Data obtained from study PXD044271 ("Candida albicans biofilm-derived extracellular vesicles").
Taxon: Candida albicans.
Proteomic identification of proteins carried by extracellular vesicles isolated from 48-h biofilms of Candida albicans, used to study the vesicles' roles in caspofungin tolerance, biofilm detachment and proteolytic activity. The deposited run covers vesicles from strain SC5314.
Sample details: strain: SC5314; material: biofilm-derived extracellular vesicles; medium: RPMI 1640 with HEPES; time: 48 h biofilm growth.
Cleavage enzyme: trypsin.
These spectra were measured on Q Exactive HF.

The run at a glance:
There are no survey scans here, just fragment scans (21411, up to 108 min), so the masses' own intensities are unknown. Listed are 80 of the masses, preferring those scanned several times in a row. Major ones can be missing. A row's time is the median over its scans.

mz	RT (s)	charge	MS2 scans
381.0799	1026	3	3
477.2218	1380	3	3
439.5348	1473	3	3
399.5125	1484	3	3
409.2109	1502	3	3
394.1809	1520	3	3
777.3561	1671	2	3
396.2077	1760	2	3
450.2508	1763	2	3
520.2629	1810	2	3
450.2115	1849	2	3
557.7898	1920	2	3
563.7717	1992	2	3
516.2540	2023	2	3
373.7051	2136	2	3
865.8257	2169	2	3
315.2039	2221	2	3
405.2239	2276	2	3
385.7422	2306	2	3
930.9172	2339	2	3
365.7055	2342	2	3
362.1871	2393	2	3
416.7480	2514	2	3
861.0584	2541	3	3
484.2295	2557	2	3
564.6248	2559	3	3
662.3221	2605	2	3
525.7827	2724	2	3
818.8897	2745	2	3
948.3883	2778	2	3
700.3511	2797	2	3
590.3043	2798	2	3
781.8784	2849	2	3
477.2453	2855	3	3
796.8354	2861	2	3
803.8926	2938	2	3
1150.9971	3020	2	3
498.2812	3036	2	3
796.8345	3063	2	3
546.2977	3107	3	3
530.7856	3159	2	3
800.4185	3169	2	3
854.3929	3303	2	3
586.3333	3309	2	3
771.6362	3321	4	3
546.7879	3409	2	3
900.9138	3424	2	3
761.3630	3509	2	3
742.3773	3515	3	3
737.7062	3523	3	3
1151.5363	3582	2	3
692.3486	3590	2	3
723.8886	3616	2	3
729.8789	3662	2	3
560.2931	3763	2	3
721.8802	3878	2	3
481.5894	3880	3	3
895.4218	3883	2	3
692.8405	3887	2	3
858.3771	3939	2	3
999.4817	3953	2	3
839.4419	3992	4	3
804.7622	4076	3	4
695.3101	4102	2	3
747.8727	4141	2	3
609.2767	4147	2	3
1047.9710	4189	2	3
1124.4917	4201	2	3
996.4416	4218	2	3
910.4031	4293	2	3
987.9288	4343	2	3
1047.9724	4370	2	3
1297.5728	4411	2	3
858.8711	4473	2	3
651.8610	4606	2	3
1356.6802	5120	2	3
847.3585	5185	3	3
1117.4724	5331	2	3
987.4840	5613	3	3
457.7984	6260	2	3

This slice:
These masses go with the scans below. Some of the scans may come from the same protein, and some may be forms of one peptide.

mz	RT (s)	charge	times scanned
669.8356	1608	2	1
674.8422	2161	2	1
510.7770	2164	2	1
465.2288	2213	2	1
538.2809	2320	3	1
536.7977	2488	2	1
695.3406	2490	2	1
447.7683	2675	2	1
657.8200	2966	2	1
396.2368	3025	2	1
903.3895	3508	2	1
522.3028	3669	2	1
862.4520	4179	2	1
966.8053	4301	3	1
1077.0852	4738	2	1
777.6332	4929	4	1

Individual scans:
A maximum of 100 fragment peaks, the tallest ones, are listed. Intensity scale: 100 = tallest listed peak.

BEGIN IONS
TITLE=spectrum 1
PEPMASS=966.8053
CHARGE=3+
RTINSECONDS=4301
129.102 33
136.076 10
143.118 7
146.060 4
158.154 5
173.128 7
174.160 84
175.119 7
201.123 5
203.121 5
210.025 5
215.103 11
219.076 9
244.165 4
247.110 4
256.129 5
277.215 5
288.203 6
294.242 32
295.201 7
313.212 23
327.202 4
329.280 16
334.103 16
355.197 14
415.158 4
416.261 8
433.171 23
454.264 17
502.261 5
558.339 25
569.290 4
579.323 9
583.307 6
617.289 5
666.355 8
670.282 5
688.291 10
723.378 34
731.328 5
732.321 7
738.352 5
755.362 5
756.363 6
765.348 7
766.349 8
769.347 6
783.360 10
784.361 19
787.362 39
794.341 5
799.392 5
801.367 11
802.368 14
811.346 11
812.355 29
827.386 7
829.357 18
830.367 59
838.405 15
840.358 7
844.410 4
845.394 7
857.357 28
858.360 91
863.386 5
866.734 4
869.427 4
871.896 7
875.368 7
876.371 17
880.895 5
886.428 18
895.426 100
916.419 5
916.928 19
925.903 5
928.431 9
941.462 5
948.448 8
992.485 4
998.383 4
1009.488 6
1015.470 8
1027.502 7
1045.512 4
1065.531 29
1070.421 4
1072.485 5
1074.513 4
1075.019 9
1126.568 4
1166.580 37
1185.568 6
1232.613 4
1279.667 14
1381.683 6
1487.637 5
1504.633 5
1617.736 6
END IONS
Matched peaks: none made
Top hit: no confident match

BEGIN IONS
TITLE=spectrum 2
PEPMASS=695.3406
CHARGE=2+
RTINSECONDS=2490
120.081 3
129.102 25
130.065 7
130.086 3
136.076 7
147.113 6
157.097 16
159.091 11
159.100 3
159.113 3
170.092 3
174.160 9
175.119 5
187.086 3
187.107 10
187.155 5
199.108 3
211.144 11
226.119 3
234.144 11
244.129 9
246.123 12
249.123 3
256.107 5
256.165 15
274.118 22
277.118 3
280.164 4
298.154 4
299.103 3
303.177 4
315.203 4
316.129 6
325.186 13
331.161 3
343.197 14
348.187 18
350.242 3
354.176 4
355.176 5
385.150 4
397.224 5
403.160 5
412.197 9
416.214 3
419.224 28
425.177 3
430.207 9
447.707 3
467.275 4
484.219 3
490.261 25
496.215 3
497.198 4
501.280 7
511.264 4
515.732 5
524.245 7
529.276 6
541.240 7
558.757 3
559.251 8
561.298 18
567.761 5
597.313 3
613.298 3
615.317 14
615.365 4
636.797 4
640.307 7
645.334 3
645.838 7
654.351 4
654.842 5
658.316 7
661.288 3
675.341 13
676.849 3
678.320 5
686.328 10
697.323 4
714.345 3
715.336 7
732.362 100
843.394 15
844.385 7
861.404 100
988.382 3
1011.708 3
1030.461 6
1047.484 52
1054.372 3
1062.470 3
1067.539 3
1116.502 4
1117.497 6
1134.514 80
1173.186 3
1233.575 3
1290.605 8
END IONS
Matched peaks:
y1	147.113
y2	234.144
y3	348.187
y4	419.224
y5	490.261
y6	561.298
y7	675.341
y8	732.362
y9	861.404
y10	1047.484
y10^2	524.245
y11	1134.514
y11^2	567.761
y12	1233.575
y13	1290.605
b2	157.097
b3	256.165
b4	343.197
b5	529.276
b6	658.316
b7	715.336
y1-17	130.086
y3-17	331.161
y8-18	714.345
y9-18	843.394
y9-17	844.385
y10-17	1030.461
y10-17^2	515.732
y11-18	1116.502
y11-17	1117.497
y11-18^2	558.757
y11-17^2	559.251
y13-18^2	636.797
b4-18	325.186
b5-18	511.264
b6-18	640.307
b7-18	697.323
a2	129.102
a4	315.203
a5	501.280
precursor-18^2	686.328
int. VS-28	159.113
int. VS	187.107
int. GVS-18	226.119
int. GVS	244.129
int. SW-28	246.123
int. SW-18	256.107
int. SW	274.118
int. WE	316.129
int. SWE-18	385.150
int. SWE	403.160
int. GVSW	430.207
immonium W	159.091
Top hit: VGVSWEGNAAANSK (99%)
From: Fet31p (FET31, A0A1D8PPE2)

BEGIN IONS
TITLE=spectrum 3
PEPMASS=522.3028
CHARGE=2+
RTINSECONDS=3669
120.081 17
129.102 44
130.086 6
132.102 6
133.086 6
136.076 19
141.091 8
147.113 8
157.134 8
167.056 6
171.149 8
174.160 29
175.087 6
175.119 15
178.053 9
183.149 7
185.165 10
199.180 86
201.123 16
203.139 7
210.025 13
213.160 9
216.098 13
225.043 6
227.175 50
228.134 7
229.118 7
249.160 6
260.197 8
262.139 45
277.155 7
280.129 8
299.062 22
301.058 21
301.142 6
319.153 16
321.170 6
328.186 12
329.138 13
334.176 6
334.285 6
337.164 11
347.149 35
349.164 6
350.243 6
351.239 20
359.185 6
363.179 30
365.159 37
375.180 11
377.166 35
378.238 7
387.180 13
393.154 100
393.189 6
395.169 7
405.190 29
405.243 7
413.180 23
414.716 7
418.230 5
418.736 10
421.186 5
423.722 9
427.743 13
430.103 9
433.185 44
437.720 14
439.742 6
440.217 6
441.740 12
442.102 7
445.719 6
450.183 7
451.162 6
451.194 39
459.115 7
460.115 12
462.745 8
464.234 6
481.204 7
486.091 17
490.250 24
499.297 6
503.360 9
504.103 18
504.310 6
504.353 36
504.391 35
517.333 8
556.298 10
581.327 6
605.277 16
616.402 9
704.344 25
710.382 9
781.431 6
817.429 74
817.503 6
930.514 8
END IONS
Matched peaks:
y1	147.113
y2	262.139
y3	377.166
y4	490.250
y5	605.277
y6	704.344
y7	817.429
y8	930.514
b2	227.175
y1-18	129.102
y1-17	130.086
a2	199.180
int. LVD	328.186
Top hit: IILVDIN[Deamidated]DK (99%)
From: S-(hydroxymethyl)glutathione dehydrogenase (FDH3, A0A1D8PU61)

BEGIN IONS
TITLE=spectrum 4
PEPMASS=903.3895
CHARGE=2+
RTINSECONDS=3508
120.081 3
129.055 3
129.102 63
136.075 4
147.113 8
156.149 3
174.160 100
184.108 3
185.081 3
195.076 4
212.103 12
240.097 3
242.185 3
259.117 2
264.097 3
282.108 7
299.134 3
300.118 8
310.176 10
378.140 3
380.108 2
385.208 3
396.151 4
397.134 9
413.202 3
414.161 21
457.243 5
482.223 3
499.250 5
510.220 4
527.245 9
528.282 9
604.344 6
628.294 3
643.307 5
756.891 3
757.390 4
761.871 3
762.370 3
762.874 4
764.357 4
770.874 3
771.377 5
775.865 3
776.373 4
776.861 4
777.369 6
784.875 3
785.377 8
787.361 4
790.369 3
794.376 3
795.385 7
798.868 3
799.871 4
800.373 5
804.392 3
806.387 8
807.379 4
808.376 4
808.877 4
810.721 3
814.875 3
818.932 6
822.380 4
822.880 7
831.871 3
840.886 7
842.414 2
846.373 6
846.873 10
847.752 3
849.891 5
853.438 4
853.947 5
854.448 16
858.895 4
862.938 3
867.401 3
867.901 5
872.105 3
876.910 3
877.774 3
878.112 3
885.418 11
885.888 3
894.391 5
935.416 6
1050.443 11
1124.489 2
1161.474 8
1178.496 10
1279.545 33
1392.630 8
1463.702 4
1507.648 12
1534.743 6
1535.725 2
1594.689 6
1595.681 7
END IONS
Matched peaks: none made
Top hit: unidentified

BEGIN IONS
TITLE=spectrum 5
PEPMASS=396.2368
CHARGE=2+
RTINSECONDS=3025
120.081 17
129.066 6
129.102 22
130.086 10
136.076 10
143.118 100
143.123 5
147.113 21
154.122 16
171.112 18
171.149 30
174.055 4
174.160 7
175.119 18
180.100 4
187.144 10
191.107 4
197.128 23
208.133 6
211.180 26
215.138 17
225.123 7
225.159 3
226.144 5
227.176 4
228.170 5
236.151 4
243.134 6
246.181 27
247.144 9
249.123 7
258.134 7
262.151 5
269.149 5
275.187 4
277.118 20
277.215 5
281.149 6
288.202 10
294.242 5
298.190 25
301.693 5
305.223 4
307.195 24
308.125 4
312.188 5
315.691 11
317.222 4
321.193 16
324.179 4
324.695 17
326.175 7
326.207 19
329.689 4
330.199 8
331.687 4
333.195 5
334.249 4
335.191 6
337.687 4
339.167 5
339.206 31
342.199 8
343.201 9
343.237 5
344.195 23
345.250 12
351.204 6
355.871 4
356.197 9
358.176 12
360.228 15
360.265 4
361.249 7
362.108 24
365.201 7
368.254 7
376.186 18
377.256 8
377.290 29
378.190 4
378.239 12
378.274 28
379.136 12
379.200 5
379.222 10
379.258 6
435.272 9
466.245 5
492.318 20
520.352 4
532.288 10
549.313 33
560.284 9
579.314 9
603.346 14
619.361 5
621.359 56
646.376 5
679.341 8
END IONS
Matched peaks:
y1	147.113
y2	246.181
y3	345.250
y4	492.318
y5	621.359
b2	171.112
y1-18	129.102
y1-17	130.086
y2-18	228.170
y5-18	603.346
a2	143.118
int. EFV-18	358.176
int. EFV	376.186
immonium F	120.081
Top hit: GLEFVVK (95%)
From: Prb1p (PRB1, Q59Z57)

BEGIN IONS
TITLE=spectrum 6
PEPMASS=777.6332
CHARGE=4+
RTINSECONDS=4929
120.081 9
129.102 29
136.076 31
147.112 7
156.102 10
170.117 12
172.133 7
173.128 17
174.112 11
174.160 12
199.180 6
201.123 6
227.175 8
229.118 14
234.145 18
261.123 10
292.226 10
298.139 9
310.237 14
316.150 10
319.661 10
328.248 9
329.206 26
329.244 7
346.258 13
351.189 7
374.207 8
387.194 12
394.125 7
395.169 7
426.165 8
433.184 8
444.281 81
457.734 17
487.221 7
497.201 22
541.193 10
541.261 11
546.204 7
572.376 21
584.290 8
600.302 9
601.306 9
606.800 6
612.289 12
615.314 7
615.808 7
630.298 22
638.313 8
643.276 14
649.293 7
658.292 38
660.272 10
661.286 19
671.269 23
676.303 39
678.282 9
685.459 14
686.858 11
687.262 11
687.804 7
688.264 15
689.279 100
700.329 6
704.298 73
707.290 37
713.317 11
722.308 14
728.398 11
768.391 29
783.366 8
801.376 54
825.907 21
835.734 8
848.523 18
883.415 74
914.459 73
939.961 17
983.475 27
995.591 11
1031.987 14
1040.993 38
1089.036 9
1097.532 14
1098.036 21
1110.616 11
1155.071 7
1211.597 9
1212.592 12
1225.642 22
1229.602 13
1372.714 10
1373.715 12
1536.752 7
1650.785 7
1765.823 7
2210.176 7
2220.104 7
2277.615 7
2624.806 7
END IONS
Matched peaks:
y1	147.112
y2	234.145
y4	444.281
y5	572.376
y6	685.459
y7	848.523
y8	995.591
y9	1110.616
y10	1225.642
y11	1372.714
y11^2	686.858
y12^2	768.391
y13^2	825.907
y14	1765.823
y14^2	883.415
y15^2	939.961
y16^2	983.475
y17^2	1040.993
y18^2	1097.532
b5	541.261
b6	638.313
b6^2	319.661
b7	801.376
b8	914.459
b8^2	457.734
b11	1229.602
y1-18	129.102
y17-18^2	1031.987
b3-17	298.139
b7-18	783.366
b11-18	1211.597
int. SI-28	173.128
int. LL-28	199.180
int. SI	201.123
int. LL	227.175
int. LD	229.118
int. PY	261.123
int. LDS	316.150
int. PYL	374.207
int. DDY	394.125
int. DYF	426.165
int. PEPY	487.221
int. DDYF	541.193
int. PEPYL	600.302
immonium F	120.081
immonium Y	136.076
y18^2+i	1098.036
b11-18+i	1212.592
y11+i	1373.715
Top hit: ADKPEPYLLDSIDDYFDDFYLKPLSK (99%)
From: Fet31p (FET31, A0A1D8PPE2)

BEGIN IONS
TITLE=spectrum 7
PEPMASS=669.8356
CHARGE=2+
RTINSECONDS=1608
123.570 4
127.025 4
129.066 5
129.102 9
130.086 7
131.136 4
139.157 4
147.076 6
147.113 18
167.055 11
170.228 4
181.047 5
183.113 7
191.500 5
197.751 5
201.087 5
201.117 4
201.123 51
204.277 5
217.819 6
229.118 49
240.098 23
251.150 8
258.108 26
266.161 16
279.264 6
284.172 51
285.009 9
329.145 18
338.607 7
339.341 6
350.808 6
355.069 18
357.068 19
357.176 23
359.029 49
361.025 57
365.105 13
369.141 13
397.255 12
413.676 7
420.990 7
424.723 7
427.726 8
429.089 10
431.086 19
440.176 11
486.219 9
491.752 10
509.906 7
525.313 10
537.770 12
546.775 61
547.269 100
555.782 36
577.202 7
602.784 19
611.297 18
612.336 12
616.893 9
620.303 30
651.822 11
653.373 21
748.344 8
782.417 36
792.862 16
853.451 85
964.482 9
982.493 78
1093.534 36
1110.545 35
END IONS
Matched peaks:
y1	147.113
y2	284.172
y3	397.255
y4	525.313
y5	653.373
y6	782.417
y7	853.451
y8	982.493
y8^2	491.752
y9	1110.545
y9^2	555.782
y10^2	620.303
b2	229.118
b3	357.176
b4	486.219
y1-18	129.102
y1-17	130.086
y2-18	266.161
y8-18	964.482
y9-17	1093.534
y9-18^2	546.775
y9-17^2	547.269
y10-18^2	611.297
a2	201.123
int. EA	201.087
int. EQ-18	240.098
int. IH	251.150
int. EQ	258.108
int. QEA	329.145
Top hit: VEQEAEQQIHK (99%)
From: Small ribosomal subunit protein uS10 (RPS20, Q5A389)

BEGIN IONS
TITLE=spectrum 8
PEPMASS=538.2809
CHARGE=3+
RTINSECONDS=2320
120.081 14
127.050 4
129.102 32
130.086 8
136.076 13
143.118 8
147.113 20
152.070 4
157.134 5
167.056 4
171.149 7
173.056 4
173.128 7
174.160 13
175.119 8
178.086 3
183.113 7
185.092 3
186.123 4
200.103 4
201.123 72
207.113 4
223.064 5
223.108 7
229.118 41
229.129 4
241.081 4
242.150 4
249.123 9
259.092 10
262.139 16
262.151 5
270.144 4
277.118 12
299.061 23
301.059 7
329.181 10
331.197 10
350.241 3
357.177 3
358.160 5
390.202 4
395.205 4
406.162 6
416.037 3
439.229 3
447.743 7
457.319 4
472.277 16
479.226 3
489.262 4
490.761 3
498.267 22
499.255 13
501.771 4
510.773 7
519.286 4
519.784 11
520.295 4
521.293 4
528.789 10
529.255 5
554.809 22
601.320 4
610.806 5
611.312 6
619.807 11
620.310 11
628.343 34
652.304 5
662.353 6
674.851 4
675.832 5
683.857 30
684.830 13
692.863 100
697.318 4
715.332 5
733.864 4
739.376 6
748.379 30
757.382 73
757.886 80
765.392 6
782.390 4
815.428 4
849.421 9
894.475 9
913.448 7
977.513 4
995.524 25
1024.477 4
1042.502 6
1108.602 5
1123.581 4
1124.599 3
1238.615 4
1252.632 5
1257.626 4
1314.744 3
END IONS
Matched peaks:
y1	147.113
y2	262.139
y4	472.277
y5	601.320
y7	894.475
y7^2	447.743
y8	995.524
y8^2	498.267
y9	1108.602
y9^2	554.809
y10^2	628.343
y11^2	692.863
y12^2	757.382
b2	229.118
b3	358.160
b10	1238.615
b10^2	619.807
b12^2	733.864
y1-18	129.102
y1-17	130.086
y7-17^2	439.229
y8-18	977.513
y8-18^2	489.262
y11-18^2	683.857
y12-18^2	748.379
b10-18^2	610.806
a2	201.123
int. EE-18	241.081
int. EF-28	249.123
int. EE	259.092
int. EF	277.118
int. EFI	390.202
int. EEF	406.162
immonium F	120.081
b10-18^2+i	611.312
b10^2+i	620.310
y12^2+i	757.886
Top hit: VEEFITHREPLDK (99%)
From: S-(hydroxymethyl)glutathione dehydrogenase (FDH3, A0A1D8PU61)

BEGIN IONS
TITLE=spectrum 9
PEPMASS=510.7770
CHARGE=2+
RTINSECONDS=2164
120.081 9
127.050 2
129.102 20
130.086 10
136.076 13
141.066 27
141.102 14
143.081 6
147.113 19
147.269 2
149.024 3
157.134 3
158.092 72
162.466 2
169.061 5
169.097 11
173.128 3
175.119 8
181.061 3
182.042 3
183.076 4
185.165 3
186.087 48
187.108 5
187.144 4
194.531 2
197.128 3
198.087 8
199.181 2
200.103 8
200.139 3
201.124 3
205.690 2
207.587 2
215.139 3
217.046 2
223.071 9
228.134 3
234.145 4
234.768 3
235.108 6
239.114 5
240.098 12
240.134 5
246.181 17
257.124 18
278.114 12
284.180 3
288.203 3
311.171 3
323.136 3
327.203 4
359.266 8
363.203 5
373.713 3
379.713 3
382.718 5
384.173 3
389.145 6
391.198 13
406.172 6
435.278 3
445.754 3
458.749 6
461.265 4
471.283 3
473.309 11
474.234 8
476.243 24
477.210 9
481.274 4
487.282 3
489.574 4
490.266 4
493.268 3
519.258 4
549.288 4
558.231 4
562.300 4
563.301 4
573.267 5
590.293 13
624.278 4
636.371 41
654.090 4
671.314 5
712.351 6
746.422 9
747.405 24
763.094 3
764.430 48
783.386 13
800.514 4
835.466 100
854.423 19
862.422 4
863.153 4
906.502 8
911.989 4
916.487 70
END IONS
Matched peaks:
y1	147.113
y2	246.181
y3	359.266
y4	473.309
y5	636.371
y6	764.430
y6^2	382.718
y7	835.466
y8	906.502
b2	186.087
b3	257.124
y1-18	129.102
y1-17	130.086
y6-17	747.405
b2-17	169.061
b3-18	239.114
b3-17	240.098
a2	158.092
int. AA	143.081
int. AQ	200.103
int. NI-28	200.139
int. NI	228.134
int. YN	278.114
int. NIV	327.203
int. YNI	391.198
int. QYN	406.172
int. AQYN	477.210
int. YNIV	490.266
int. QYNI	519.258
immonium Y	136.076
Top hit: NAAQYNIVK (99%)
From: Small ribosomal subunit protein uS10 (RPS20, Q5A389)
Likely interfering peptide: APAAYSDLSK (2+), giving b2 169.097, y2 234.145, b3 240.134, b4 311.171, b5 474.234, y5 549.288, y6 712.351, y7 783.386, y8 854.423

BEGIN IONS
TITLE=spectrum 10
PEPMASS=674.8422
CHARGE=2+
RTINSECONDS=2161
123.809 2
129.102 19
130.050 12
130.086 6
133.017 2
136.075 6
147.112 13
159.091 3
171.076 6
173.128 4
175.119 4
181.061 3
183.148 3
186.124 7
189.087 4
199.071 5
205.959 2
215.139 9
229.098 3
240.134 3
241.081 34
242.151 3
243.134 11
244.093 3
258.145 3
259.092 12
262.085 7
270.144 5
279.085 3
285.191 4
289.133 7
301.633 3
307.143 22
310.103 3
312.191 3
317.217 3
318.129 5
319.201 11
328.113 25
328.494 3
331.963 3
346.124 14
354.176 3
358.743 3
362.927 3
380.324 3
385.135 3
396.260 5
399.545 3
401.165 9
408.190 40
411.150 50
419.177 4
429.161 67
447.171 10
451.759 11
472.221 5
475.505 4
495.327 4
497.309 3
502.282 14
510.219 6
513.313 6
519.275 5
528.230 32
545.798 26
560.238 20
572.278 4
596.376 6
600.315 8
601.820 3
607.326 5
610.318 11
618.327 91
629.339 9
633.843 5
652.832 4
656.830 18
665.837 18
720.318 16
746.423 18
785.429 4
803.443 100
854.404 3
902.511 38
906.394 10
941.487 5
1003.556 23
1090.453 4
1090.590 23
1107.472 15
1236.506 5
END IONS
Matched peaks:
y1	147.112
y2	307.143
y3	408.190
y5	618.327
y6	746.423
y7	803.443
y8	902.511
y8^2	451.759
y9	1003.556
y9^2	502.282
y10	1090.590
y10^2	545.798
y11^2	610.318
b1	130.050
b2	259.092
b3	346.124
b4	447.171
b9	941.487
y1-18	129.102
y1-17	130.086
y2-18	289.133
y5-18	600.315
y7-18	785.429
b2-18	241.081
b3-18	328.113
b4-18	429.161
b5-18	528.230
a3	318.129
a4	419.177
precursor-18^2	665.837
int. ST-18	171.076
int. GK	186.124
int. ST	189.087
int. IT	215.139
int. TVG-18	240.134
int. TVG	258.145
int. TC[Carbamidomethyl]	262.085
int. VGK	285.191
int. PIT	312.191
int. GKPI	396.260
int. PITC[Carbamidomethyl]	472.221
Top hit: [Acetyl]-SESTVGKPITC[Carbamidomethyl]K (99%)
From: S-(hydroxymethyl)glutathione dehydrogenase (FDH3, A0A1D8PU61)
Likely interfering peptide: IENSWGEDSGQK (2+), giving b2 243.134, y7 720.318, y8 906.394, y10 1107.472, y11 1236.506

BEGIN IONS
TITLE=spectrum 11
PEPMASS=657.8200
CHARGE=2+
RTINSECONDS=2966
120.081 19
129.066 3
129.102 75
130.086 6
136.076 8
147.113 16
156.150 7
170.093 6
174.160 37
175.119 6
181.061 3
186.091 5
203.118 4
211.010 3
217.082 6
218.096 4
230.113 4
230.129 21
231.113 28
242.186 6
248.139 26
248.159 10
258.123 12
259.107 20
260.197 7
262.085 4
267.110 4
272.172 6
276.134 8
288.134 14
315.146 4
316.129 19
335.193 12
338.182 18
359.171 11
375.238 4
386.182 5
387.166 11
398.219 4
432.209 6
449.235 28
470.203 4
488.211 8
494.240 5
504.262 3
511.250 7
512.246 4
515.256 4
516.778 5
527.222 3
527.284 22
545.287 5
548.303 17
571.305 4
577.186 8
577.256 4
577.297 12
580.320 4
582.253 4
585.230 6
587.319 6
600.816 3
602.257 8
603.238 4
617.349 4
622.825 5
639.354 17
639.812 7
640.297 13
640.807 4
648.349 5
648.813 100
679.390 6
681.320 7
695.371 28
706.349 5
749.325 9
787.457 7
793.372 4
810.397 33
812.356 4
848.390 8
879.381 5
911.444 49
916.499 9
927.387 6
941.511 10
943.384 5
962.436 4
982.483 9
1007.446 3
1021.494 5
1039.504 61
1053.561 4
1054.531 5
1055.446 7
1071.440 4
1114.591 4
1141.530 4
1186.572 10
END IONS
Matched peaks:
y1	147.113
y2	248.159
y3	335.193
y4	449.235
y5	548.303
y6	695.371
y7	810.397
y8	911.444
y9	982.483
y10	1039.504
y11	1186.572
b2	276.134
y1-18	129.102
y1-17	130.086
y4-17	432.209
y7-17	793.372
y10-18	1021.494
y10-18^2	511.250
b2-18	258.123
b2-17	259.107
b3-18	315.146
b3-17	316.129
b4-18	386.182
b4-17	387.166
b5-17	488.211
b6-18	602.257
b6-17	603.238
b7-18	749.325
b8-18	848.390
b9-18	962.436
a2	248.139
precursor-18^2	648.813
int. GA	129.066
int. TD	217.082
int. GAT	230.113
immonium F	120.081
Top hit: QFGATDFVNSTK (99%)
From: S-(hydroxymethyl)glutathione dehydrogenase (FDH3, A0A1D8PU61)
Likely interfering peptide: NM[Oxidation]QDMVEDYR (2+), giving y1 175.119, b2 262.085, y2 338.182, y4 582.253, y5 681.320, y6 812.356, y7 927.387, y8 1055.446

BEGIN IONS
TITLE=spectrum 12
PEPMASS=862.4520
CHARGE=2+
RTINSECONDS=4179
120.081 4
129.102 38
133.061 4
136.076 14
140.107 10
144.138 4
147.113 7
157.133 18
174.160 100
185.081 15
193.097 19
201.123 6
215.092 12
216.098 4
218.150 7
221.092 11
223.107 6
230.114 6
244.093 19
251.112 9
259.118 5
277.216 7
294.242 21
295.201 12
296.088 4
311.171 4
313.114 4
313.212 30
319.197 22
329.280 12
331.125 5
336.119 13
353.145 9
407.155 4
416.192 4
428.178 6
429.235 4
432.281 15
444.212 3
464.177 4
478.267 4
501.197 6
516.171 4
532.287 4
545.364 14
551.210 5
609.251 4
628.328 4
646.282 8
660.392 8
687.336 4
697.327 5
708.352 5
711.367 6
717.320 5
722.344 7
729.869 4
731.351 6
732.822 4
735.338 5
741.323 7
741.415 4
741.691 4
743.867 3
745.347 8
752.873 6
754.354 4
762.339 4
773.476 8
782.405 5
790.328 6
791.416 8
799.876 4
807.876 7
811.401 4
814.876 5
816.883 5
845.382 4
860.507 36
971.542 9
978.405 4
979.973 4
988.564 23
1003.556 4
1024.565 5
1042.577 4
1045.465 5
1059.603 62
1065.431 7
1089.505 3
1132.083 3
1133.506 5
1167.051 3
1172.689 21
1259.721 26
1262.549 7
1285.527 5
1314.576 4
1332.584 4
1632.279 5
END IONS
Matched peaks: none made
Top hit: no peptide assigned

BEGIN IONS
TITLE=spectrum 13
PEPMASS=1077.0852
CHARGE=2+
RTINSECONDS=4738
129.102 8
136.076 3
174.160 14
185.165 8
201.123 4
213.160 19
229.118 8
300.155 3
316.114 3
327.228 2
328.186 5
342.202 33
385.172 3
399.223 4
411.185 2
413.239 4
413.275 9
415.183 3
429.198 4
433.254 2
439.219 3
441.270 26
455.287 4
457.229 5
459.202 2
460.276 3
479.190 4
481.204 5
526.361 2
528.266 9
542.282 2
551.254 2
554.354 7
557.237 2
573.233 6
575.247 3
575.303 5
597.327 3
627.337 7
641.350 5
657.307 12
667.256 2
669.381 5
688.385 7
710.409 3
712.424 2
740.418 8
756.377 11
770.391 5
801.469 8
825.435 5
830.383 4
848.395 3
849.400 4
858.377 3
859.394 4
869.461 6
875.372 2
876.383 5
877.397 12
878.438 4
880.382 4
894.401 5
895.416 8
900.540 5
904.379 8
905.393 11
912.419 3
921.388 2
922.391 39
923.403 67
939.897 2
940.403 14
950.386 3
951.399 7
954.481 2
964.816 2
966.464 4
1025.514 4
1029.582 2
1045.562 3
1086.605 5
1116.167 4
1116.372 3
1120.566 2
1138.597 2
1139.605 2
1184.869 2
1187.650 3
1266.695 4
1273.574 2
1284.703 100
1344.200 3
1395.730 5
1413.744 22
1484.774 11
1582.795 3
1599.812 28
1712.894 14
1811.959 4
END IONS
Matched peaks:
y4	460.276
y5	575.303
y6	688.385
y7	801.469
y8	900.540
y9	1029.582
y10	1086.605
y11	1187.650
y12	1284.703
y13	1413.744
y14	1484.774
y15	1599.812
y16	1712.894
y17	1811.959
b2	213.160
b3	342.202
b4	441.270
b5	554.354
b6	669.381
b7	740.418
b8	869.461
y1-18	129.102
y12-18	1266.695
y13-18	1395.730
y15-17	1582.795
a2	185.165
a4	413.275
a5	526.361
a7	712.424
int. VE-28	201.123
int. VE	229.118
int. IDA	300.155
int. DAE	316.114
int. VEV	328.186
int. EPTG	385.172
int. VIDA	399.223
int. IDAE	429.198
int. EVLL	455.287
int. EVID	457.229
int. PTGEVL	597.327
Top hit: LVEVIDAEPTGEVLLDEALK (99%)
From: Vacuolar protein sorting-associated protein 74 (CAALFM_C202000WA, A0A1D8PGG5)

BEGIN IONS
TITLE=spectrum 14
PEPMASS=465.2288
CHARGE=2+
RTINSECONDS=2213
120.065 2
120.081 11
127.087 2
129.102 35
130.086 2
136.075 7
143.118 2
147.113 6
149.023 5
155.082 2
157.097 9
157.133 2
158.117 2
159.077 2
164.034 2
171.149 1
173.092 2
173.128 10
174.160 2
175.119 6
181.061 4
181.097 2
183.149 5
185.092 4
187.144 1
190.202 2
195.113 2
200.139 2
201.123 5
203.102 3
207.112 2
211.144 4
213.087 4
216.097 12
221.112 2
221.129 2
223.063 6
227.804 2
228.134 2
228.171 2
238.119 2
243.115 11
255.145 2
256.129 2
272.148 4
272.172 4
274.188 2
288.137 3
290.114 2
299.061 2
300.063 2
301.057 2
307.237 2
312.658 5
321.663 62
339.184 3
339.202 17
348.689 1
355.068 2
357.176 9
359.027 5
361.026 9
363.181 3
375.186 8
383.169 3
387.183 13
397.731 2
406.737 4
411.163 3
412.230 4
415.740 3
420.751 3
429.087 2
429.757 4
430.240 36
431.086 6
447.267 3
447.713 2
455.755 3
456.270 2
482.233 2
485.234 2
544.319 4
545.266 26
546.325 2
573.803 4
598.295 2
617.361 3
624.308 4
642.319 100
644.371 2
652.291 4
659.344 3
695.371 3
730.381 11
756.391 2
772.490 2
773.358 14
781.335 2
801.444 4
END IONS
Matched peaks:
y1	175.119
y2	272.172
y4	430.240
y5	545.266
y6	642.319
y6^2	321.663
y7	773.358
y7^2	387.183
b2	157.097
b3	288.137
y2-17	255.145
y4-18	412.230
y4-17^2	207.112
y6-18	624.308
y6-18^2	312.658
a2	129.102
int. GT	159.077
int. PD-28	185.092
int. PD	213.087
int. GTP-18	238.119
int. GTP	256.129
Top hit: GVMPDGTPR (99%)
From: S-(hydroxymethyl)glutathione dehydrogenase (FDH3, A0A1D8PU61)

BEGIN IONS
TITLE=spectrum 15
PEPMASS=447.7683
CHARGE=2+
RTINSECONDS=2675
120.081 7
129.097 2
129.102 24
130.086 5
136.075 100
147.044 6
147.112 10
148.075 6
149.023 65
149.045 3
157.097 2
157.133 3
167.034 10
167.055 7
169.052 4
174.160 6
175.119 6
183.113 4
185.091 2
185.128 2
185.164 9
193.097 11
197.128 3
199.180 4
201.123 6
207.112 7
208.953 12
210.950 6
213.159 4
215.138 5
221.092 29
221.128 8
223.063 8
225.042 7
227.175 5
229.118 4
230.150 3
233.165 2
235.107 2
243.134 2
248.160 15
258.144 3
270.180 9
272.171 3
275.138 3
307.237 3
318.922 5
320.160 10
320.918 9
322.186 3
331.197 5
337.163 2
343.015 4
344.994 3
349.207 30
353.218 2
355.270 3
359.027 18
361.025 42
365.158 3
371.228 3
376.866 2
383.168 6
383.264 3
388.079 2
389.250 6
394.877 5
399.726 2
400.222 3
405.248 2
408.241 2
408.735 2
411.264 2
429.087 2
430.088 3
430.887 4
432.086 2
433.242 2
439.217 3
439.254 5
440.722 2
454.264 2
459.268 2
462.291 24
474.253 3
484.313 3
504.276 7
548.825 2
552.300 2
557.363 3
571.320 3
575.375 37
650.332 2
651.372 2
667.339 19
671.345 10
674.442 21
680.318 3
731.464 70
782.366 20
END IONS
Matched peaks:
y1	147.112
y2	248.160
y3	349.207
y4	462.291
y5	575.375
y6	674.442
y7	731.464
b2	221.092
b3	320.160
b4	433.242
y1-18	129.102
y1-17	130.086
y2-18	230.150
y3-18	331.197
y5-18	557.363
a2	193.097
a4	405.248
precursor-17^2	439.254
int. GV	157.097
int. VL-28	185.164
int. IT-18	197.128
int. LI-28	199.180
int. VL	213.159
int. IT	215.138
int. LI	227.175
int. GVL	270.180
int. GVLI	383.264
immonium Y	136.075
Top hit: YGVLITTK (99%)
From: Fet31p (FET31, A0A1D8PPE2)

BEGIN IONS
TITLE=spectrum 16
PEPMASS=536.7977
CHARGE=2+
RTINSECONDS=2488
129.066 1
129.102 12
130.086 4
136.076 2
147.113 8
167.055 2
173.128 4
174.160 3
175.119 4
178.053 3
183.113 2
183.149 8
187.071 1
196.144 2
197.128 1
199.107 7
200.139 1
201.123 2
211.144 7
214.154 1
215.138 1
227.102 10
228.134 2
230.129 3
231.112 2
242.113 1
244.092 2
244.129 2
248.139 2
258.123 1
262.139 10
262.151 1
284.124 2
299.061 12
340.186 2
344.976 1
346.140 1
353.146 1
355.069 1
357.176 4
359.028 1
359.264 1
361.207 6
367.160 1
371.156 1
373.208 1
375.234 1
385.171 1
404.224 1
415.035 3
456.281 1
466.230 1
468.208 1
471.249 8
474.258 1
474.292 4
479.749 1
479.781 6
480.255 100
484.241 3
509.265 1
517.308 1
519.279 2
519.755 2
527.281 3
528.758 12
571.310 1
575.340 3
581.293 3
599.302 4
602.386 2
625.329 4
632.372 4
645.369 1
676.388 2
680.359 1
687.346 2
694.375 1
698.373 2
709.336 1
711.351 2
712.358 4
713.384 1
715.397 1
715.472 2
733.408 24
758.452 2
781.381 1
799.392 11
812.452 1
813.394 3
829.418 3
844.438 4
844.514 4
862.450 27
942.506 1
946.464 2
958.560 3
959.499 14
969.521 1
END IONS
Matched peaks:
y1	147.113
y2	262.139
y3	361.207
y4	474.292
y5	575.340
y6	676.388
y7	733.408
y8	862.450
y9	959.499
y9^2	480.255
b2	211.144
b3	340.186
b6	599.302
y1-18	129.102
y1-17	130.086
y2-18	244.129
y4-18	456.281
y7-18	715.397
y8-18	844.438
y9-18^2	471.249
b6-18	581.293
b7-18	694.375
a2	183.149
a6	571.310
int. EG	187.071
int. TI-18	197.128
int. PE-28	199.107
int. TI	215.138
int. PE	227.102
int. PEG	284.124
int. GTTI	373.208
int. PEGT	385.171
Top hit: LPEGTTIVDK (99%)
From: S-(hydroxymethyl)glutathione dehydrogenase (FDH3, A0A1D8PU61)
Likely interfering peptide: INEIKDLVK (2+), giving b2 228.134, b3 357.176, y3 359.264, y5 602.386, b6 713.384, y6 715.472, y7 844.514, y8 958.560

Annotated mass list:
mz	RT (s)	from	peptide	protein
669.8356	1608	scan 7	VEQEAEQQIHK	RPS20
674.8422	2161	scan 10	[Acetyl]-SESTVGKPITC[Carbamidomethyl]K	FDH3
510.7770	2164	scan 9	NAAQYNIVK	RPS20
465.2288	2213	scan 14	GVMPDGTPR	FDH3
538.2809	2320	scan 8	VEEFITHREPLDK	FDH3
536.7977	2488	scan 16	LPEGTTIVDK	FDH3
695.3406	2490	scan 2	VGVSWEGNAAANSK	FET31
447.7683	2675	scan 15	YGVLITTK	FET31
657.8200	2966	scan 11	QFGATDFVNSTK	FDH3
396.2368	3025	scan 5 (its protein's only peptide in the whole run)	GLEFVVK	PRB1 (rests on one peptide)
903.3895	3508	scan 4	unknown	-
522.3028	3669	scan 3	IILVDIN[Deamidated]DK	FDH3
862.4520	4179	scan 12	unknown	-
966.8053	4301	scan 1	unknown	-
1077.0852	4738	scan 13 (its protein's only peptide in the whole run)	LVEVIDAEPTGEVLLDEALK	Vacuolar protein sorting-associated protein 74 (A0A1D8PGG5) (rests on one peptide)
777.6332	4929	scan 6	ADKPEPYLLDSIDDYFDDFYLKPLSK	FET31

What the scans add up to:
- Scans 2, 6 and 15: 3 peptides of Fet31p (FET31, A0A1D8PPE2). These scans cover residues 256-263, 302-327 and 521-534 of its 619 residues.
- Scans 3, 8, 10, 11, 14 and 16: 6 peptides of S-(hydroxymethyl)glutathione dehydrogenase (FDH3, A0A1D8PU61). These scans cover residues 2-13, 125-133, 223-231, 238-259 and 348-360 of its 381 residues.
- Scans 7 and 9: 2 peptides of Small ribosomal subunit protein uS10 (RPS20, Q5A389). These scans cover residues 10-20 and 43-51 of its 119 residues.